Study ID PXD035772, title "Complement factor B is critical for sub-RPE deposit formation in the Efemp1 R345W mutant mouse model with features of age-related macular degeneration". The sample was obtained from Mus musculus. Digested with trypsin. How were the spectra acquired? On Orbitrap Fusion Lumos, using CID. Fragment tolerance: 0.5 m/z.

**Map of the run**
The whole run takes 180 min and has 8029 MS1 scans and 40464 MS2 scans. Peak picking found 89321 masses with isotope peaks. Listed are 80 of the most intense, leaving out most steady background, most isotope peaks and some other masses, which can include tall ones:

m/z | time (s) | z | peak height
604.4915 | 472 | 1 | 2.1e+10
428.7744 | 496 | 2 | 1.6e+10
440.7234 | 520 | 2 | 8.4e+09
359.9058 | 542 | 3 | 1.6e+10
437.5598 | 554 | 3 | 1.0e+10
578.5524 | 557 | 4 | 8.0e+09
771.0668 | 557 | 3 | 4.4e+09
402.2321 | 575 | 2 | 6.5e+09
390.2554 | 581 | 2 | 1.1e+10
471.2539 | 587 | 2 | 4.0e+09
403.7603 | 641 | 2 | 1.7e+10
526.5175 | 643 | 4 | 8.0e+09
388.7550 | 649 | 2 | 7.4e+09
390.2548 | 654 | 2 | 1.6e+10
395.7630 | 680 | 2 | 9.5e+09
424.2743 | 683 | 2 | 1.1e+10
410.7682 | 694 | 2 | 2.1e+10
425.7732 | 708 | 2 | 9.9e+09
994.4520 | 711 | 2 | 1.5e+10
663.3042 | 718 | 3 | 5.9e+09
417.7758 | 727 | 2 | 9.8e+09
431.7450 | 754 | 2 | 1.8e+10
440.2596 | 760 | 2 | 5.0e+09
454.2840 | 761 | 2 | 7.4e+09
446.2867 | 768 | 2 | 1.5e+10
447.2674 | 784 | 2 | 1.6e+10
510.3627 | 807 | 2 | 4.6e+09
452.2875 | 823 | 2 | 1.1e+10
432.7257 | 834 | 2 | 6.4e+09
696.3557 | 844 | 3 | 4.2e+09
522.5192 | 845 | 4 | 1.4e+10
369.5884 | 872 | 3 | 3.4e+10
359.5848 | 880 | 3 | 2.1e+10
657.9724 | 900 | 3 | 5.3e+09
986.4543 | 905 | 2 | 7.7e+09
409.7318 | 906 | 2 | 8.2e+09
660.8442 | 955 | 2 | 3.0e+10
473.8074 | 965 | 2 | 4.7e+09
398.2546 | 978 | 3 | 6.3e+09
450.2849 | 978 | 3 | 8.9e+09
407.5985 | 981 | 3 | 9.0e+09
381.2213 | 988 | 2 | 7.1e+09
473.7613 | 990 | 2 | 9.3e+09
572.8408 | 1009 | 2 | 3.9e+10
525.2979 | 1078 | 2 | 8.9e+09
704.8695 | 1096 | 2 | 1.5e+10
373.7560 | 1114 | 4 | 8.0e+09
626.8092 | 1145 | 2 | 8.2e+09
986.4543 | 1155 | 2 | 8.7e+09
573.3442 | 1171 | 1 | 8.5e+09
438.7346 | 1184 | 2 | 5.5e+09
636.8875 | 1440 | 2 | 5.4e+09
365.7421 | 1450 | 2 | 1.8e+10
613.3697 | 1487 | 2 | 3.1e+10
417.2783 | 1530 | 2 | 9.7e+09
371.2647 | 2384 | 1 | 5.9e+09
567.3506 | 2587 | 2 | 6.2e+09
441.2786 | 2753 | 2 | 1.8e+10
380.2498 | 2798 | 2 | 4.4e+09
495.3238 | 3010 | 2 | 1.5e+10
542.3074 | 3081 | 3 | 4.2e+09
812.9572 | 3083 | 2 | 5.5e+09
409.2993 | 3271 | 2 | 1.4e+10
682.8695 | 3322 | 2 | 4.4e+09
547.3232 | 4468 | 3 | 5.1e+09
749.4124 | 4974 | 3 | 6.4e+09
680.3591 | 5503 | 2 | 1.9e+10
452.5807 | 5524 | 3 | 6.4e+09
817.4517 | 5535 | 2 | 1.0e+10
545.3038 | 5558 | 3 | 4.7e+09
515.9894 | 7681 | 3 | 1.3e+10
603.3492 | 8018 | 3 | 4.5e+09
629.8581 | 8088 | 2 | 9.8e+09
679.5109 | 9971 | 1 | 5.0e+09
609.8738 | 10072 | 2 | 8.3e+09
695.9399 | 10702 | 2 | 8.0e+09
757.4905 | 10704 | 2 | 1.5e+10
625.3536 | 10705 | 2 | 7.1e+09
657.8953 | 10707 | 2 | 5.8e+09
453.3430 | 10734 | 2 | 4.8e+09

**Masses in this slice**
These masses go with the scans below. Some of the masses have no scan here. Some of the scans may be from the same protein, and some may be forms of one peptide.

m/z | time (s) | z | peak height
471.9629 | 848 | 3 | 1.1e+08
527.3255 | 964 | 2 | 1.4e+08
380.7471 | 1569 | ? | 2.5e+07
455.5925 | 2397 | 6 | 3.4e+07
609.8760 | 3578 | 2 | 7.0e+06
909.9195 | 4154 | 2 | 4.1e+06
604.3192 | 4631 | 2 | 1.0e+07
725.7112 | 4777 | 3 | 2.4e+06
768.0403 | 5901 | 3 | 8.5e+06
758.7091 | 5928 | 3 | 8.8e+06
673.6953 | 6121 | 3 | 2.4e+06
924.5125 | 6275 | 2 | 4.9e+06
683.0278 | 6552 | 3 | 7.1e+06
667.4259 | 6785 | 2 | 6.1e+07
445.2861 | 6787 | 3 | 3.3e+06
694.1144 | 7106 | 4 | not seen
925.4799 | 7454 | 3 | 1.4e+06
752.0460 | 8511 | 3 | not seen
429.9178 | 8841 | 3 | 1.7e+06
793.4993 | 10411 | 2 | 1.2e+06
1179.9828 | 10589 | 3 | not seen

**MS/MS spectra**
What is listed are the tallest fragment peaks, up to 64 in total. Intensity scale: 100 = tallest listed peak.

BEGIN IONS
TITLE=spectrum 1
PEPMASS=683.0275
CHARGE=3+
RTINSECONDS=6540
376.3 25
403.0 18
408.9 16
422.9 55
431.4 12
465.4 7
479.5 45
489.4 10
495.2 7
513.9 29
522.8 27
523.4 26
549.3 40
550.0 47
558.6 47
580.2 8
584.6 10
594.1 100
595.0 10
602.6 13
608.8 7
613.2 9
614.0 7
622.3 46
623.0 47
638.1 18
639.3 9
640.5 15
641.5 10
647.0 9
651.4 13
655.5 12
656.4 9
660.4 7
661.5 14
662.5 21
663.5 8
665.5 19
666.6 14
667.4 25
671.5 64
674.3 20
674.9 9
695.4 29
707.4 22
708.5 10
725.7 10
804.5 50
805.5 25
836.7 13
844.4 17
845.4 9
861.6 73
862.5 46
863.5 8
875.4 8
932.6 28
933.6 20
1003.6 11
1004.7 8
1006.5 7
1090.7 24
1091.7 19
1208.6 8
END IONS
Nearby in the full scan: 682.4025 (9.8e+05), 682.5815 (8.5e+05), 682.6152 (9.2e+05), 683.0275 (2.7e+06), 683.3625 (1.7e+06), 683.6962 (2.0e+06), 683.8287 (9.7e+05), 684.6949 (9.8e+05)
Fragment annotation:
m/z 376.3: y1
m/z 489.4: y2
m/z 804.5: y4
m/z 403.0: y4(2+)
m/z 861.6: y5
m/z 431.4: y5(2+)
m/z 932.6: y6
m/z 1003.6: y7
m/z 1090.7: y8
m/z 602.6: y9(2+)
m/z 844.4: b5
m/z 422.9: b5(2+)
m/z 479.5: b6(2+)
m/z 522.8: b7(2+)
m/z 558.6: b8(2+)
m/z 594.1: b9(2+)
m/z 622.3: b10(2+)
m/z 836.7: b13(2+)
m/z 549.3: b8-H2O(2+)
m/z 707.4: b4 or y3
m/z 805.5: y4+i
m/z 845.4: b5+i
m/z 862.5: y5+i
m/z 933.6: y6+i
m/z 1004.7: y7+i
m/z 1091.7: y8+i
Sequence: (+229.16)-C(+57.02)TTDHISAAGPW(+31.99)LK(+229.16) (high)
Source protein: Aconitate hydratase, mitochondrial (Aco2, Q99KI0)

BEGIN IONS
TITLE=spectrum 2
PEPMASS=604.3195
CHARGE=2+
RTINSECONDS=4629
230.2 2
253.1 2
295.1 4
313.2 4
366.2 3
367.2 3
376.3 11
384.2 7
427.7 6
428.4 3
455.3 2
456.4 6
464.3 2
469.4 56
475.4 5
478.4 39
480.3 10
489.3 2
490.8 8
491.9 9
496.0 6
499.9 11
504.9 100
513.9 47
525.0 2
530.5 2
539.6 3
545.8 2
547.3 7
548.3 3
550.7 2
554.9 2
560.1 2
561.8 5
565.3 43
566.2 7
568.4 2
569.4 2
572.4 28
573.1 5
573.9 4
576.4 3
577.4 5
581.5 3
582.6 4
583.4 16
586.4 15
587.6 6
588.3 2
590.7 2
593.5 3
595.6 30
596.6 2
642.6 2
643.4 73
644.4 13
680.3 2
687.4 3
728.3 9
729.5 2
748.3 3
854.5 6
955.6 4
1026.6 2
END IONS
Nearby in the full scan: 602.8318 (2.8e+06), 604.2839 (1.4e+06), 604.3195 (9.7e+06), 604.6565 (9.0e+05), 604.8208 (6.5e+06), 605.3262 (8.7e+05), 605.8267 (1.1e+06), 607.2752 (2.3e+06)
Fragment annotation:
m/z 253.1: y2
m/z 565.3: y5
m/z 728.3: y6
m/z 367.2: b1
m/z 480.3: b2
m/z 643.4: b3
m/z 854.5: b5
m/z 955.6: b6
m/z 478.4: b6(2+)
m/z 1026.6: b7
m/z 513.9: b7(2+)
m/z 547.3: y5-H2O
m/z 595.6: prec-H2O(2+)
m/z 566.2: y5+i
m/z 644.4: b3+i
Sequence: (+229.16)-HLYPNTAY (very high)
Source protein: DNA repair nuclease/redox regulator APEX1 (Apex1, P28352)

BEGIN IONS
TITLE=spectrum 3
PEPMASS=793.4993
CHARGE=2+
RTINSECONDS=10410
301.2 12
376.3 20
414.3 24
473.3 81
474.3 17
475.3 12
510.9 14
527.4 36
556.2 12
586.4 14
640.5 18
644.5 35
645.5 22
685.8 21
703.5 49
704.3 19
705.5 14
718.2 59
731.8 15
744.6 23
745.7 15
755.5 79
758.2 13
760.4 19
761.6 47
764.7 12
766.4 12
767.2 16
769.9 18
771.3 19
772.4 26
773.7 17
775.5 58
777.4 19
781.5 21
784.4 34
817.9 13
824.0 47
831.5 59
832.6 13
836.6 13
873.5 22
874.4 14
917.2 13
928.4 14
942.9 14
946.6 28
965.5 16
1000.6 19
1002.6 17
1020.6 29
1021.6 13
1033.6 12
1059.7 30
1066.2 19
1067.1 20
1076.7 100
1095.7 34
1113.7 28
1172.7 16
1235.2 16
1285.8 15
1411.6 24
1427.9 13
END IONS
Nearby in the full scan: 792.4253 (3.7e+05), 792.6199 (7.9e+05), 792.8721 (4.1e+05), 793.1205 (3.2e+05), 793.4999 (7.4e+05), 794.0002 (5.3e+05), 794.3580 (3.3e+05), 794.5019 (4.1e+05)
Fragment annotation:
m/z 376.3: y1
m/z 473.3: y2
m/z 586.4: y3
m/z 744.6: y5
m/z 831.5: y6
m/z 946.6: y7
m/z 1059.7: y8
m/z 1172.7: y9
m/z 1285.8: y10
m/z 301.2: b1
m/z 414.3: b2
m/z 527.4: b3
m/z 640.5: b4
m/z 755.5: b5
m/z 1000.6: b8
m/z 1113.7: b9
m/z 1095.7: b9-H2O
m/z 784.4: prec-H2O(2+)
m/z 474.3: y2+i
m/z 832.6: y6+i
Sequence: (+229.16)-ALLLDSGTLPK(+229.16) (very high)
Source protein: NHL repeat-containing protein 2 (Nhlrc2, Q8BZW8)

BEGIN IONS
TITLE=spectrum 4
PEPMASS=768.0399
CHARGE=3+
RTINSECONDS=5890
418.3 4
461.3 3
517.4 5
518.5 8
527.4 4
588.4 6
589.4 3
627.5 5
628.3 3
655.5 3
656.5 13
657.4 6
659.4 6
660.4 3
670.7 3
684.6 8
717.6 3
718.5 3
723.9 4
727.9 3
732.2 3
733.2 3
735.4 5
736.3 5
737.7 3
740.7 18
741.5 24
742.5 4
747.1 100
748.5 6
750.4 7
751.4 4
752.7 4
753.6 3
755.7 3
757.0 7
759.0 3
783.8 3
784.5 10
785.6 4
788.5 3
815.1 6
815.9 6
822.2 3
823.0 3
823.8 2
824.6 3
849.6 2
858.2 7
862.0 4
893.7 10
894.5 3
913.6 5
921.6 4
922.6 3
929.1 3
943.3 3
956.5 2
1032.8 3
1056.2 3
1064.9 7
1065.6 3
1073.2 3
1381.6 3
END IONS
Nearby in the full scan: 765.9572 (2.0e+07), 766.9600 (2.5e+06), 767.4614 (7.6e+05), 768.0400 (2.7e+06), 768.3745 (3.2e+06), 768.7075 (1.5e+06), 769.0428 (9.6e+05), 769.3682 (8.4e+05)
Fragment annotation:
m/z 418.3: y3
m/z 517.4: y4
m/z 588.4: y5
m/z 659.4: y6
m/z 788.5: y7
m/z 1381.6: y11
m/z 527.4: b3
m/z 656.5: b4
m/z 784.5: b5
m/z 921.6: b6
m/z 627.5: b8(2+)
m/z 684.6: b9(2+)
m/z 893.7: b13(2+)
m/z 657.4: b4+i
m/z 660.4: y6+i
m/z 785.6: b5+i
m/z 922.6: b6+i
Sequence: (+229.16)-LALEQHNW(+31.99)NM(+15.99)EAAVQDR (high)
Source protein: FAS-associated factor 2 (Faf2, Q3TDN2)

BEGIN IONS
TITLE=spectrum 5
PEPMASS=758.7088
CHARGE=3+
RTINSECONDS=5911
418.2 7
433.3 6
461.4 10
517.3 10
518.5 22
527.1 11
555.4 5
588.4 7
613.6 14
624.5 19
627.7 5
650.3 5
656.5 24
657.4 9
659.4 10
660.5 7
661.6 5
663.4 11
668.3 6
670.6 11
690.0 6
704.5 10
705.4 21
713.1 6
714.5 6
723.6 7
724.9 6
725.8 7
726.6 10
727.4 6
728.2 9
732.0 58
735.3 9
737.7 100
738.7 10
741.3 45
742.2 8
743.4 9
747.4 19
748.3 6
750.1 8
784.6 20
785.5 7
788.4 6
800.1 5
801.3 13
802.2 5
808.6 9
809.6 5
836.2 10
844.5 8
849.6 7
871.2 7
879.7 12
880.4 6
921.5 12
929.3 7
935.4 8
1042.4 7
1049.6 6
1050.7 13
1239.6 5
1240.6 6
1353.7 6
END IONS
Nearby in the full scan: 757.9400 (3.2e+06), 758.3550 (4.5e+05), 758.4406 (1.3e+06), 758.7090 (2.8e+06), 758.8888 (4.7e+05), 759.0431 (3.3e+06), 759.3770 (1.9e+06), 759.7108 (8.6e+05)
Against scan 4, this peptide measures about 27.99 Da lighter. Shared peaks include that scan's b4, b5, b6, y3, y4, y5, y6 and y7. Moved by the same mass, divided by the ion's charge: that scan's b8(2+) to 613.6, b9(2+) to 670.6, b13(2+) to 879.7, y11 to 1353.7.
Fragment annotation:
m/z 418.2: y3
m/z 517.3: y4
m/z 588.4: y5
m/z 659.4: y6
m/z 788.4: y7
m/z 935.4: y8
m/z 1049.6: y9
m/z 1239.6: y10
m/z 1353.7: y11
m/z 656.5: b4
m/z 784.6: b5
m/z 921.5: b6
m/z 461.4: b6(2+)
m/z 518.5: b7(2+)
m/z 613.6: b8(2+)
m/z 670.6: b9(2+)
m/z 808.6: b11(2+)
m/z 879.7: b13(2+)
m/z 1050.7: b16(2+)
m/z 668.3: y11-H2O(2+)
m/z 657.4: b4+i
m/z 785.5: b5+i
Sequence: (+229.16)-LALEQHNW(+3.99)NM(+15.99)EAAVQDR (high)
Source protein: FAS-associated factor 2 (Faf2, Q3TDN2)

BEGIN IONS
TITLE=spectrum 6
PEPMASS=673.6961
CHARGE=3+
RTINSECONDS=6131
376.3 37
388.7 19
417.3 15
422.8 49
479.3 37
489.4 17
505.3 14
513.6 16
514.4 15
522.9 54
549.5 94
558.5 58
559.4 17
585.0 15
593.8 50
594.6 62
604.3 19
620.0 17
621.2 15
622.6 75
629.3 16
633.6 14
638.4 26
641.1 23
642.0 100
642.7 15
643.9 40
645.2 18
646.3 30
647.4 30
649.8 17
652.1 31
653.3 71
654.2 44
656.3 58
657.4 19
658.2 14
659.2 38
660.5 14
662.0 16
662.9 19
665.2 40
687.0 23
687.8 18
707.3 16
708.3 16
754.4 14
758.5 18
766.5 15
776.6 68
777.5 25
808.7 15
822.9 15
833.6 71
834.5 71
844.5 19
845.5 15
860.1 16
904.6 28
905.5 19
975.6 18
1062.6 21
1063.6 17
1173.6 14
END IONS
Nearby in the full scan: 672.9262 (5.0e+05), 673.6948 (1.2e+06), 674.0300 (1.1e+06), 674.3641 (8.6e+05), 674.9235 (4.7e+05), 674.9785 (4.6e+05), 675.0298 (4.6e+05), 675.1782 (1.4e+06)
Against scan 1, the neutral mass is about 27.99 Da lighter. Shared peaks include scan 1's b5(2+), b6(2+), b7(2+), b8(2+), b9(2+), b10(2+), y1 and y2. Moved by the same mass, divided by the ion's charge: that scan's b13(2+) to 822.9, y4 to 776.6, y5 to 833.6, y6 to 904.6, y7 to 975.6.
Fragment annotation:
m/z 376.3: y1
m/z 489.4: y2
m/z 776.6: y4
m/z 833.6: y5
m/z 904.6: y6
m/z 975.6: y7
m/z 1062.6: y8
m/z 707.3: b4
m/z 844.5: b5
m/z 422.8: b5(2+)
m/z 479.3: b6(2+)
m/z 522.9: b7(2+)
m/z 558.5: b8(2+)
m/z 593.8: b9(2+)
m/z 622.6: b10(2+)
m/z 822.9: b13(2+)
m/z 758.5: y4-H2O
m/z 549.5: b8-H2O(2+)
m/z 585.0: b9-H2O(2+)
m/z 662.0: b11-H2O(2+)
m/z 777.5: y4+i
m/z 905.5: y6+i
m/z 1063.6: y8+i
Sequence: (+229.16)-C(+57.02)TTDHISAAGPW(+3.99)LK(+229.16) (high)
Source protein: Aconitate hydratase, mitochondrial (Aco2, Q99KI0)

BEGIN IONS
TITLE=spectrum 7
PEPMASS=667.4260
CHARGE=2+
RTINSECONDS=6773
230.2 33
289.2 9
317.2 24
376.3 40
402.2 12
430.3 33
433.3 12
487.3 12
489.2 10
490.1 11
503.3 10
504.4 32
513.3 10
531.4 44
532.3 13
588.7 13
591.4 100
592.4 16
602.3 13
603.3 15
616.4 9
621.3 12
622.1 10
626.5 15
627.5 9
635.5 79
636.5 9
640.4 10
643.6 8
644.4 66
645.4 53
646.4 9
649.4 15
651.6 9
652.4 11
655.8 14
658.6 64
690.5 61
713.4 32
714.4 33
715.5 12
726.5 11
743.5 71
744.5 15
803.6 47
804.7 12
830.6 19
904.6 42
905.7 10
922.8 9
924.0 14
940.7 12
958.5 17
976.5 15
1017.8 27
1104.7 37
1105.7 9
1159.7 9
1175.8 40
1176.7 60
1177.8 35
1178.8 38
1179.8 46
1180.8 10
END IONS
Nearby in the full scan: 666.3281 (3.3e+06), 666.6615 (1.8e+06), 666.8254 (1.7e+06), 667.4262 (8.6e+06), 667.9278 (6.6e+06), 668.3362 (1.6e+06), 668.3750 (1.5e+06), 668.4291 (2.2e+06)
Fragment annotation:
m/z 376.3: y1
m/z 504.4: y2
m/z 591.4: y3
m/z 690.5: y4
m/z 803.6: y5
m/z 904.6: y6
m/z 1017.8: y7
m/z 317.2: b1
m/z 430.3: b2
m/z 531.4: b3
m/z 644.4: b4
m/z 743.5: b5
m/z 830.6: b6
m/z 958.5: b7
m/z 487.3: y2-NH3
m/z 513.3: b3-H2O
m/z 626.5: b4-H2O
m/z 940.7: b7-H2O
m/z 289.2: a1
m/z 402.2: y5(2+) or a2
m/z 658.6: prec-H2O(2+)
m/z 532.3: b3+i
m/z 592.4: y3+i
m/z 744.5: b5+i
m/z 804.7: y5+i
m/z 905.7: y6+i
Sequence: (+229.16)-SLTLVSQK(+229.16) (very high)
Source protein: Large neutral amino acids transporter small subunit 2 (Slc7a8, Q9QXW9)

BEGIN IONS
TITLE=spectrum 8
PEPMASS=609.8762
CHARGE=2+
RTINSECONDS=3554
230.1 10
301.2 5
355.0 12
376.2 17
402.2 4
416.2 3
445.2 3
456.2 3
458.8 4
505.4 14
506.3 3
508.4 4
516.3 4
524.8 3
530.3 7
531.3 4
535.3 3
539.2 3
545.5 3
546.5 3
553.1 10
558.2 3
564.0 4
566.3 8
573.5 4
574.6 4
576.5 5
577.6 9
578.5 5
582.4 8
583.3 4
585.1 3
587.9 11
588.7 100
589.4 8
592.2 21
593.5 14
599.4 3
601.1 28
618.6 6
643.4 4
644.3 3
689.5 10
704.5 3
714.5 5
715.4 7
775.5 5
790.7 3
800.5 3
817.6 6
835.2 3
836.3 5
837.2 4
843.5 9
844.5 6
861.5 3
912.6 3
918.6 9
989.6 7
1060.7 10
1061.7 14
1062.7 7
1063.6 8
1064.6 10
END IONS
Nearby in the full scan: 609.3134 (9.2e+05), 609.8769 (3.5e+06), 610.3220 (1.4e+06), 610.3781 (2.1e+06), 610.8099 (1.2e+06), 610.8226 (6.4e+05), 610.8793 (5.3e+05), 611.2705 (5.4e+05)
Fragment annotation:
m/z 376.2: y1
m/z 505.4: y2
m/z 618.6: y3
m/z 689.5: y4
m/z 817.6: y5
m/z 918.6: y6
m/z 301.2: b1
m/z 402.2: b2
m/z 530.3: b3
m/z 714.5: b5
m/z 843.5: b6
m/z 800.5: y5-NH3
m/z 601.1: prec-H2O(2+)
m/z 506.3: y2+i
m/z 844.5: b6+i
Sequence: (+229.16)-ATQALEK(+229.16) (very high)
Source protein: Dynein light chain 1, cytoplasmic (Dynll1, P63168)

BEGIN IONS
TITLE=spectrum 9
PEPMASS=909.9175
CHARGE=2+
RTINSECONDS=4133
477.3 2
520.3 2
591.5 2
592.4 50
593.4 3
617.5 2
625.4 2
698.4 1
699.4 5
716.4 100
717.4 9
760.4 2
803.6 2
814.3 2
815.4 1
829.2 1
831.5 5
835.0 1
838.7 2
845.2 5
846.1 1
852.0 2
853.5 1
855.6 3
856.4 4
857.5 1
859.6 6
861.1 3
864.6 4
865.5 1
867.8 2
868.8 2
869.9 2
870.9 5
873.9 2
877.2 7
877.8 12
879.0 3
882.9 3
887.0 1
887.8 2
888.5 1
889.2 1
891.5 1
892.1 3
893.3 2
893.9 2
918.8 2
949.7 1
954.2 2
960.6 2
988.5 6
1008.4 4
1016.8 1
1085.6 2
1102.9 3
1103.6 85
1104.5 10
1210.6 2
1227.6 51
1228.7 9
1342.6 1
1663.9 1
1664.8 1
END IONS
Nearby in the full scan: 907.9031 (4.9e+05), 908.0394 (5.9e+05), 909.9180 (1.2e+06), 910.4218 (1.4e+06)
Fragment annotation:
m/z 716.4: y6
m/z 1227.6: y11
m/z 477.3: b2
m/z 592.4: b3
m/z 760.4: b5
m/z 859.6: b6
m/z 988.5: b7
m/z 1103.6: b8
m/z 699.4: y6-NH3
m/z 593.4: b3+i
m/z 717.4: y6+i
m/z 1104.5: b8+i
m/z 1228.7: y11+i
Sequence: (+229.16)-SC(+57.02)DPAVEDPC(+57.02)GLNR (high)
Source protein: Exportin-5 (Xpo5, Q924C1)

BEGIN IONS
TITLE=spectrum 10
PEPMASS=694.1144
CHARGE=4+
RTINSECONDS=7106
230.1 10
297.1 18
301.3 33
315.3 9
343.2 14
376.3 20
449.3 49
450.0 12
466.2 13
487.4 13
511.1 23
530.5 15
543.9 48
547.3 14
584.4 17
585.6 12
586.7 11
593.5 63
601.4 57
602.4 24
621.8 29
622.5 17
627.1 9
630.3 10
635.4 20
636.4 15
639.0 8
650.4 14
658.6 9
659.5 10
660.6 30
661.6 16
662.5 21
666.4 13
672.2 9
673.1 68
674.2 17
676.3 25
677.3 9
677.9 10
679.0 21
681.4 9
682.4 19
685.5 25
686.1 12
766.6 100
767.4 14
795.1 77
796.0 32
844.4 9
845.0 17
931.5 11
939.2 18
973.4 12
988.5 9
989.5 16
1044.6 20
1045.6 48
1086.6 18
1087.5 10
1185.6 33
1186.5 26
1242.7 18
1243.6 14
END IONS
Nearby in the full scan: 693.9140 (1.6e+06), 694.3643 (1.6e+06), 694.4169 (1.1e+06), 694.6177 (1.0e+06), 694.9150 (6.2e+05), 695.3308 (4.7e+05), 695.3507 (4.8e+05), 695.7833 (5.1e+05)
Fragment annotation:
m/z 376.3: y1
m/z 601.4: y3
m/z 449.3: y6(2+)
m/z 547.3: y8(2+)
m/z 660.6: y10(2+)
m/z 766.6: y12(2+)
m/z 795.1: y13(2+)
m/z 973.4: b7
m/z 1086.6: b8
m/z 543.9: b8(2+)
m/z 1185.6: b9
m/z 593.5: b9(2+)
m/z 1242.7: b10
m/z 939.2: b16(2+)
m/z 584.4: y3-NH3
m/z 301.3: y3(2+) or b4(2+)
m/z 487.4: b2 or y2-NH3
m/z 844.4: b6 or y14(2+)
m/z 602.4: y3+i
m/z 1087.5: b8+i
m/z 1186.5: b9+i
m/z 1243.6: b10+i
Sequence: (+229.16)-EQGGNEELVGPDPEPVPAQPQK(+229.16) (very high)
Source protein: Zinc finger protein 512 (Znf512, Q69Z99)

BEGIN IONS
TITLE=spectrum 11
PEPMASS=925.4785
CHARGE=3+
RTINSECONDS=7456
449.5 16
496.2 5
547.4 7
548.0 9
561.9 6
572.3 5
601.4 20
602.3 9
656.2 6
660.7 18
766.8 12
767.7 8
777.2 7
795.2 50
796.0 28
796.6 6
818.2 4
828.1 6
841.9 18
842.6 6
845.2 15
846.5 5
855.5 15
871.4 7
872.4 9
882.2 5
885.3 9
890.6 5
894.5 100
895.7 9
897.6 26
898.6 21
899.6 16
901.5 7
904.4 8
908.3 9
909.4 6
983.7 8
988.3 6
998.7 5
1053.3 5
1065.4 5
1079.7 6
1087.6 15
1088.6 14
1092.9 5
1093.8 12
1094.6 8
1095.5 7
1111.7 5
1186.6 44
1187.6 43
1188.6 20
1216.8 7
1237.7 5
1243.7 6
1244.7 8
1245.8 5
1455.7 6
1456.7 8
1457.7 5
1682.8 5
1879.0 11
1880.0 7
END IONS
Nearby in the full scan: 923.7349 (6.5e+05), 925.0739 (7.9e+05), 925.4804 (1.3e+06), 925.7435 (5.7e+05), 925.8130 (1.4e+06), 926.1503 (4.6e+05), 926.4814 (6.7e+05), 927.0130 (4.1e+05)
Fragment annotation:
m/z 601.4: y3
m/z 897.6: y6
m/z 449.5: y6(2+)
m/z 1093.8: y8
m/z 547.4: y8(2+)
m/z 660.7: y10(2+)
m/z 766.8: y12(2+)
m/z 795.2: y13(2+)
m/z 1186.6: b9
m/z 1243.7: b10
m/z 1455.7: b12
m/z 777.2: b13(2+)
m/z 841.9: b14(2+)
m/z 988.3: b17(2+)
m/z 1094.6: y8+i
Sequence: (+229.16)-EQ(+0.98)GGNEELVGPDPEPVPAQPQK(+229.16) (low); alternatively (+229.16)-EQGGN(+0.98)EELVGPDPEPVPAQPQK(+229.16) (very low)
The site of the modification is ambiguous.
Source protein: Zinc finger protein 512 (Znf512, Q69Z99), if the peptide is right

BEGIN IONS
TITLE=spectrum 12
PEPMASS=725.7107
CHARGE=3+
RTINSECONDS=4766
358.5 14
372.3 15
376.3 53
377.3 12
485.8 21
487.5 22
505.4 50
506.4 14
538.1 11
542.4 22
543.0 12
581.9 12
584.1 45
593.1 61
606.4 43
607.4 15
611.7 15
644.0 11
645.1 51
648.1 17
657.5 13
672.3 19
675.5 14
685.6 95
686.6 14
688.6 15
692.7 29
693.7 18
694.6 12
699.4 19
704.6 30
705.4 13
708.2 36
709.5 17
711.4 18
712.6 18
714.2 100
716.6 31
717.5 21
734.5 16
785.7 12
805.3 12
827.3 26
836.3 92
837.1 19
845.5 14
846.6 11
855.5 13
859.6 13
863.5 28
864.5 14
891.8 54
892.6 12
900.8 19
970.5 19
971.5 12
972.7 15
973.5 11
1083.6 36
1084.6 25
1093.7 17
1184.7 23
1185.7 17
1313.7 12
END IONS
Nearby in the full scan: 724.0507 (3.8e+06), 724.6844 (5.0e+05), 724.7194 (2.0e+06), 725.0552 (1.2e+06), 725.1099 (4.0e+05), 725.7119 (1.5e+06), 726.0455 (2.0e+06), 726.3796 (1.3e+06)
Fragment annotation:
m/z 376.3: y1
m/z 505.4: y2
m/z 606.4: y3
m/z 734.5: y4
m/z 863.5: y5
m/z 372.3: b2
m/z 855.5: b6
m/z 970.5: b7
m/z 485.8: b7(2+)
m/z 1083.6: b8
m/z 542.4: b8(2+)
m/z 1184.7: b9
m/z 593.1: b9(2+)
m/z 785.7: b12(2+)
m/z 836.3: b13(2+)
m/z 900.8: b14(2+)
m/z 709.5: b5-H2O
m/z 584.1: b9-H2O(2+)
m/z 648.1: b10-H2O(2+)
m/z 891.8: b14-H2O(2+)
m/z 699.4: a5
m/z 377.3: y1+i
m/z 506.4: y2+i
m/z 607.4: y3+i
m/z 864.5: y5+i
m/z 971.5: b7+i
m/z 1084.6: b8+i
m/z 1185.7: b9+i
Sequence: (+229.16)-AAPEEQDLTQEQTEK(+229.16) (very high)
Source protein: FAS-associated factor 2 (Faf2, Q3TDN2)

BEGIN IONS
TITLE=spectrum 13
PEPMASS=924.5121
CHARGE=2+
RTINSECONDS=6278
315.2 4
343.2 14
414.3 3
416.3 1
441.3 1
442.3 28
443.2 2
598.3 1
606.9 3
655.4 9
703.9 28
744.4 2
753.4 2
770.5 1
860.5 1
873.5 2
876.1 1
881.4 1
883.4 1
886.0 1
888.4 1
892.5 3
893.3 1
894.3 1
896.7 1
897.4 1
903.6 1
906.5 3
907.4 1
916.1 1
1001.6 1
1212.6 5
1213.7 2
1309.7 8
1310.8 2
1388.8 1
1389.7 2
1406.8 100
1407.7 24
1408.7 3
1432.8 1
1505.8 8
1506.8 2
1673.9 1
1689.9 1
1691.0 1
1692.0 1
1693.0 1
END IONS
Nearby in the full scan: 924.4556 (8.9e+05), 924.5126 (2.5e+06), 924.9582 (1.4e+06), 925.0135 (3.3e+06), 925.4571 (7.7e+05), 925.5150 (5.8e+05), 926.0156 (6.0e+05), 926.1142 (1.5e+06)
Fragment annotation: none made
Sequence: no peptide assigned

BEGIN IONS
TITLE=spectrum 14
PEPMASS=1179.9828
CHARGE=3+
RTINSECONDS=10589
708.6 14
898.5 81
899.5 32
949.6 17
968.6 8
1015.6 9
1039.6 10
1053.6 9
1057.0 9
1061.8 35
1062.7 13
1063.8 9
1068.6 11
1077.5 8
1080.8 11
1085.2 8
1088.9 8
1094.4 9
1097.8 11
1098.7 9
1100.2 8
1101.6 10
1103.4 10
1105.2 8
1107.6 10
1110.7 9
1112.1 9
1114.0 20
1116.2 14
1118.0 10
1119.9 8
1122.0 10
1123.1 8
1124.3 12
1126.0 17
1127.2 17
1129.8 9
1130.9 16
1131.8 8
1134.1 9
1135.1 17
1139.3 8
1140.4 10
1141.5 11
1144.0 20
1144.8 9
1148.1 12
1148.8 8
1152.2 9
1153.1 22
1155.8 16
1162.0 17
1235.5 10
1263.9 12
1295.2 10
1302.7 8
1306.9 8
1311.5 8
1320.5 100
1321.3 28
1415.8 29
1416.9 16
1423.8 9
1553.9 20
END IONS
Fragment annotation:
m/z 898.5: y6
m/z 1068.6: y8
m/z 1155.8: y9
m/z 1061.8: y18(2+)
m/z 949.6: b7
m/z 1302.7: b11
m/z 1415.8: b12
m/z 708.6: b12(2+)
m/z 1235.5: b22(2+)
m/z 1263.9: b23(2+)
m/z 1320.5: b24(2+)
m/z 899.5: y6+i
m/z 1416.9: b12+i
Sequence: (+229.16)-SDPAVLHPGQALPPTTLSLQESGLPPQEAK(+229.16) as its M+1 isotope (high)
Source protein: Protein transport protein Sec16A (Sec16a, E9QAT4)

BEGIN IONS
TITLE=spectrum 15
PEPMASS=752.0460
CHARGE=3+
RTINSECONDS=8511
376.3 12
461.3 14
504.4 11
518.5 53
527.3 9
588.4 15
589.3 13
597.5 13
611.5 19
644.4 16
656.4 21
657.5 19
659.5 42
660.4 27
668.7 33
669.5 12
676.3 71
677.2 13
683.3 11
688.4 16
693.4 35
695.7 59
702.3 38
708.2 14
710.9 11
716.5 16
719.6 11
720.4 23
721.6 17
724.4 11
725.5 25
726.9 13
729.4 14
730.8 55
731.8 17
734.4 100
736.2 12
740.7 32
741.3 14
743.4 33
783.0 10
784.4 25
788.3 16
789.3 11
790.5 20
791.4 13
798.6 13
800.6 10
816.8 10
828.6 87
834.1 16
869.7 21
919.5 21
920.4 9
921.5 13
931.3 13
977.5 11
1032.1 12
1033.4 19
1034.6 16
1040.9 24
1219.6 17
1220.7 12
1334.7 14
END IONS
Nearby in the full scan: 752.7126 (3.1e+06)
Against scan 5, the neutral mass is about 19.99 Da lighter. The peaks in common include that scan's b4, b5, b6(2+), b7(2+), y5, y6 and y7. Moved by the same mass, divided by the ion's charge: scan 5's b11(2+) to 798.6, b13(2+) to 869.7, b16(2+) to 1040.9, y10 to 1219.6.
Fragment annotation:
m/z 588.4: y5
m/z 659.5: y6
m/z 788.3: y7
m/z 919.5: y8
m/z 1033.4: y9
m/z 1219.6: y10
m/z 736.2: y12(2+)
m/z 527.3: b3
m/z 656.4: b4
m/z 784.4: b5
m/z 461.3: b6(2+)
m/z 518.5: b7(2+)
m/z 611.5: b8(2+)
m/z 668.7: b9(2+)
m/z 798.6: b11(2+)
m/z 834.1: b12(2+)
m/z 869.7: b13(2+)
m/z 1040.9: b16(2+)
m/z 920.4: y8+i
m/z 1220.7: y10+i
Sequence: (+229.16)-LALEQHNWNMEAAVQDR (very high)
Source protein: FAS-associated factor 2 (Faf2, Q3TDN2)

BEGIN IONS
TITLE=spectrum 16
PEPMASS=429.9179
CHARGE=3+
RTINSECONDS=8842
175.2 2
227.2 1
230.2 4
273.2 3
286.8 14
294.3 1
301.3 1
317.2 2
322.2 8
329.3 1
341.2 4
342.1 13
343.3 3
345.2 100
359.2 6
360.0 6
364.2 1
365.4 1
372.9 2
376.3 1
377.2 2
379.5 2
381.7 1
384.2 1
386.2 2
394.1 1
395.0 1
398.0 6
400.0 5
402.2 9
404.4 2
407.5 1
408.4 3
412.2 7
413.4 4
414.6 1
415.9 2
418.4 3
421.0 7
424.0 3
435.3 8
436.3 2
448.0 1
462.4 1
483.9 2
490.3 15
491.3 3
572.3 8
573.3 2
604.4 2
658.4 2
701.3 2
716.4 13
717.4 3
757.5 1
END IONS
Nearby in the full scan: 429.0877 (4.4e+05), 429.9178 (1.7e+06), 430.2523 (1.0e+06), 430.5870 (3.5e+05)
Fragment annotation:
m/z 175.2: y1
m/z 322.2: y2
m/z 435.3: y3
m/z 572.3: y4
m/z 286.8: y4(2+)
m/z 377.2: b1
m/z 490.3: b2
m/z 716.4: b4
m/z 483.9: b6(2+)
m/z 342.1: y5-H2O(2+)
m/z 436.3: y3+i
m/z 491.3: b2+i
m/z 573.3: y4+i
m/z 717.4: b4+i
Sequence: (+229.16)-FLPEHIFR (very high)
Source protein: Protein EFR3 homolog A (Efr3a, Q8BG67)

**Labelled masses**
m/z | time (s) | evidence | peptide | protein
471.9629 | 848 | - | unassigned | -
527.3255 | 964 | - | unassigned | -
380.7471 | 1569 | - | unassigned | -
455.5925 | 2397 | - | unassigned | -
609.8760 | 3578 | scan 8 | (+229.16)-ATQALEK(+229.16) | Dynll1
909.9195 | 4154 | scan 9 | (+229.16)-SC(+57.02)DPAVEDPC(+57.02)GLNR | Xpo5
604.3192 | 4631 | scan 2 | (+229.16)-HLYPNTAY | Apex1
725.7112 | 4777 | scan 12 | (+229.16)-AAPEEQDLTQEQTEK(+229.16) | Faf2
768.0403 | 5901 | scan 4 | (+229.16)-LALEQHNW(+31.99)NM(+15.99)EAAVQDR | Faf2
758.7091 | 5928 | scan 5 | (+229.16)-LALEQHNW(+3.99)NM(+15.99)EAAVQDR | Faf2
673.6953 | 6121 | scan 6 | (+229.16)-C(+57.02)TTDHISAAGPW(+3.99)LK(+229.16) | Aco2
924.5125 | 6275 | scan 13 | unassigned | -
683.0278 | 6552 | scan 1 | (+229.16)-C(+57.02)TTDHISAAGPW(+31.99)LK(+229.16) | Aco2
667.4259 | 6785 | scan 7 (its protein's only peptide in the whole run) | (+229.16)-SLTLVSQK(+229.16) | Slc7a8 (rests on one peptide)
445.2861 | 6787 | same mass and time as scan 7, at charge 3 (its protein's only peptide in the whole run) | (+229.16)-SLTLVSQK(+229.16) | Slc7a8 (rests on one peptide)
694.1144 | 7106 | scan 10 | (+229.16)-EQGGNEELVGPDPEPVPAQPQK(+229.16) | Znf512
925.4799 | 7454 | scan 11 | (+229.16)-EQ(+0.98)GGNEELVGPDPEPVPAQPQK(+229.16) (only a guess) | Znf512, if the peptide is right
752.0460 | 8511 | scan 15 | (+229.16)-LALEQHNWNMEAAVQDR | Faf2
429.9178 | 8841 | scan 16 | (+229.16)-FLPEHIFR | Efr3a
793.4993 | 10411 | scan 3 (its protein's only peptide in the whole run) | (+229.16)-ALLLDSGTLPK(+229.16) | Nhlrc2 (rests on one peptide)
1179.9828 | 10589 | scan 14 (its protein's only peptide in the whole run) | (+229.16)-SDPAVLHPGQALPPTTLSLQESGLPPQEAK(+229.16) as its M+1 isotope | Sec16a (rests on one peptide)

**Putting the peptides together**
- Scans 4, 5, 12 and 15: 2 peptides of FAS-associated factor 2 (Faf2, Q3TDN2). These scans cover residues 2-16 and 34-50 of its 445 residues.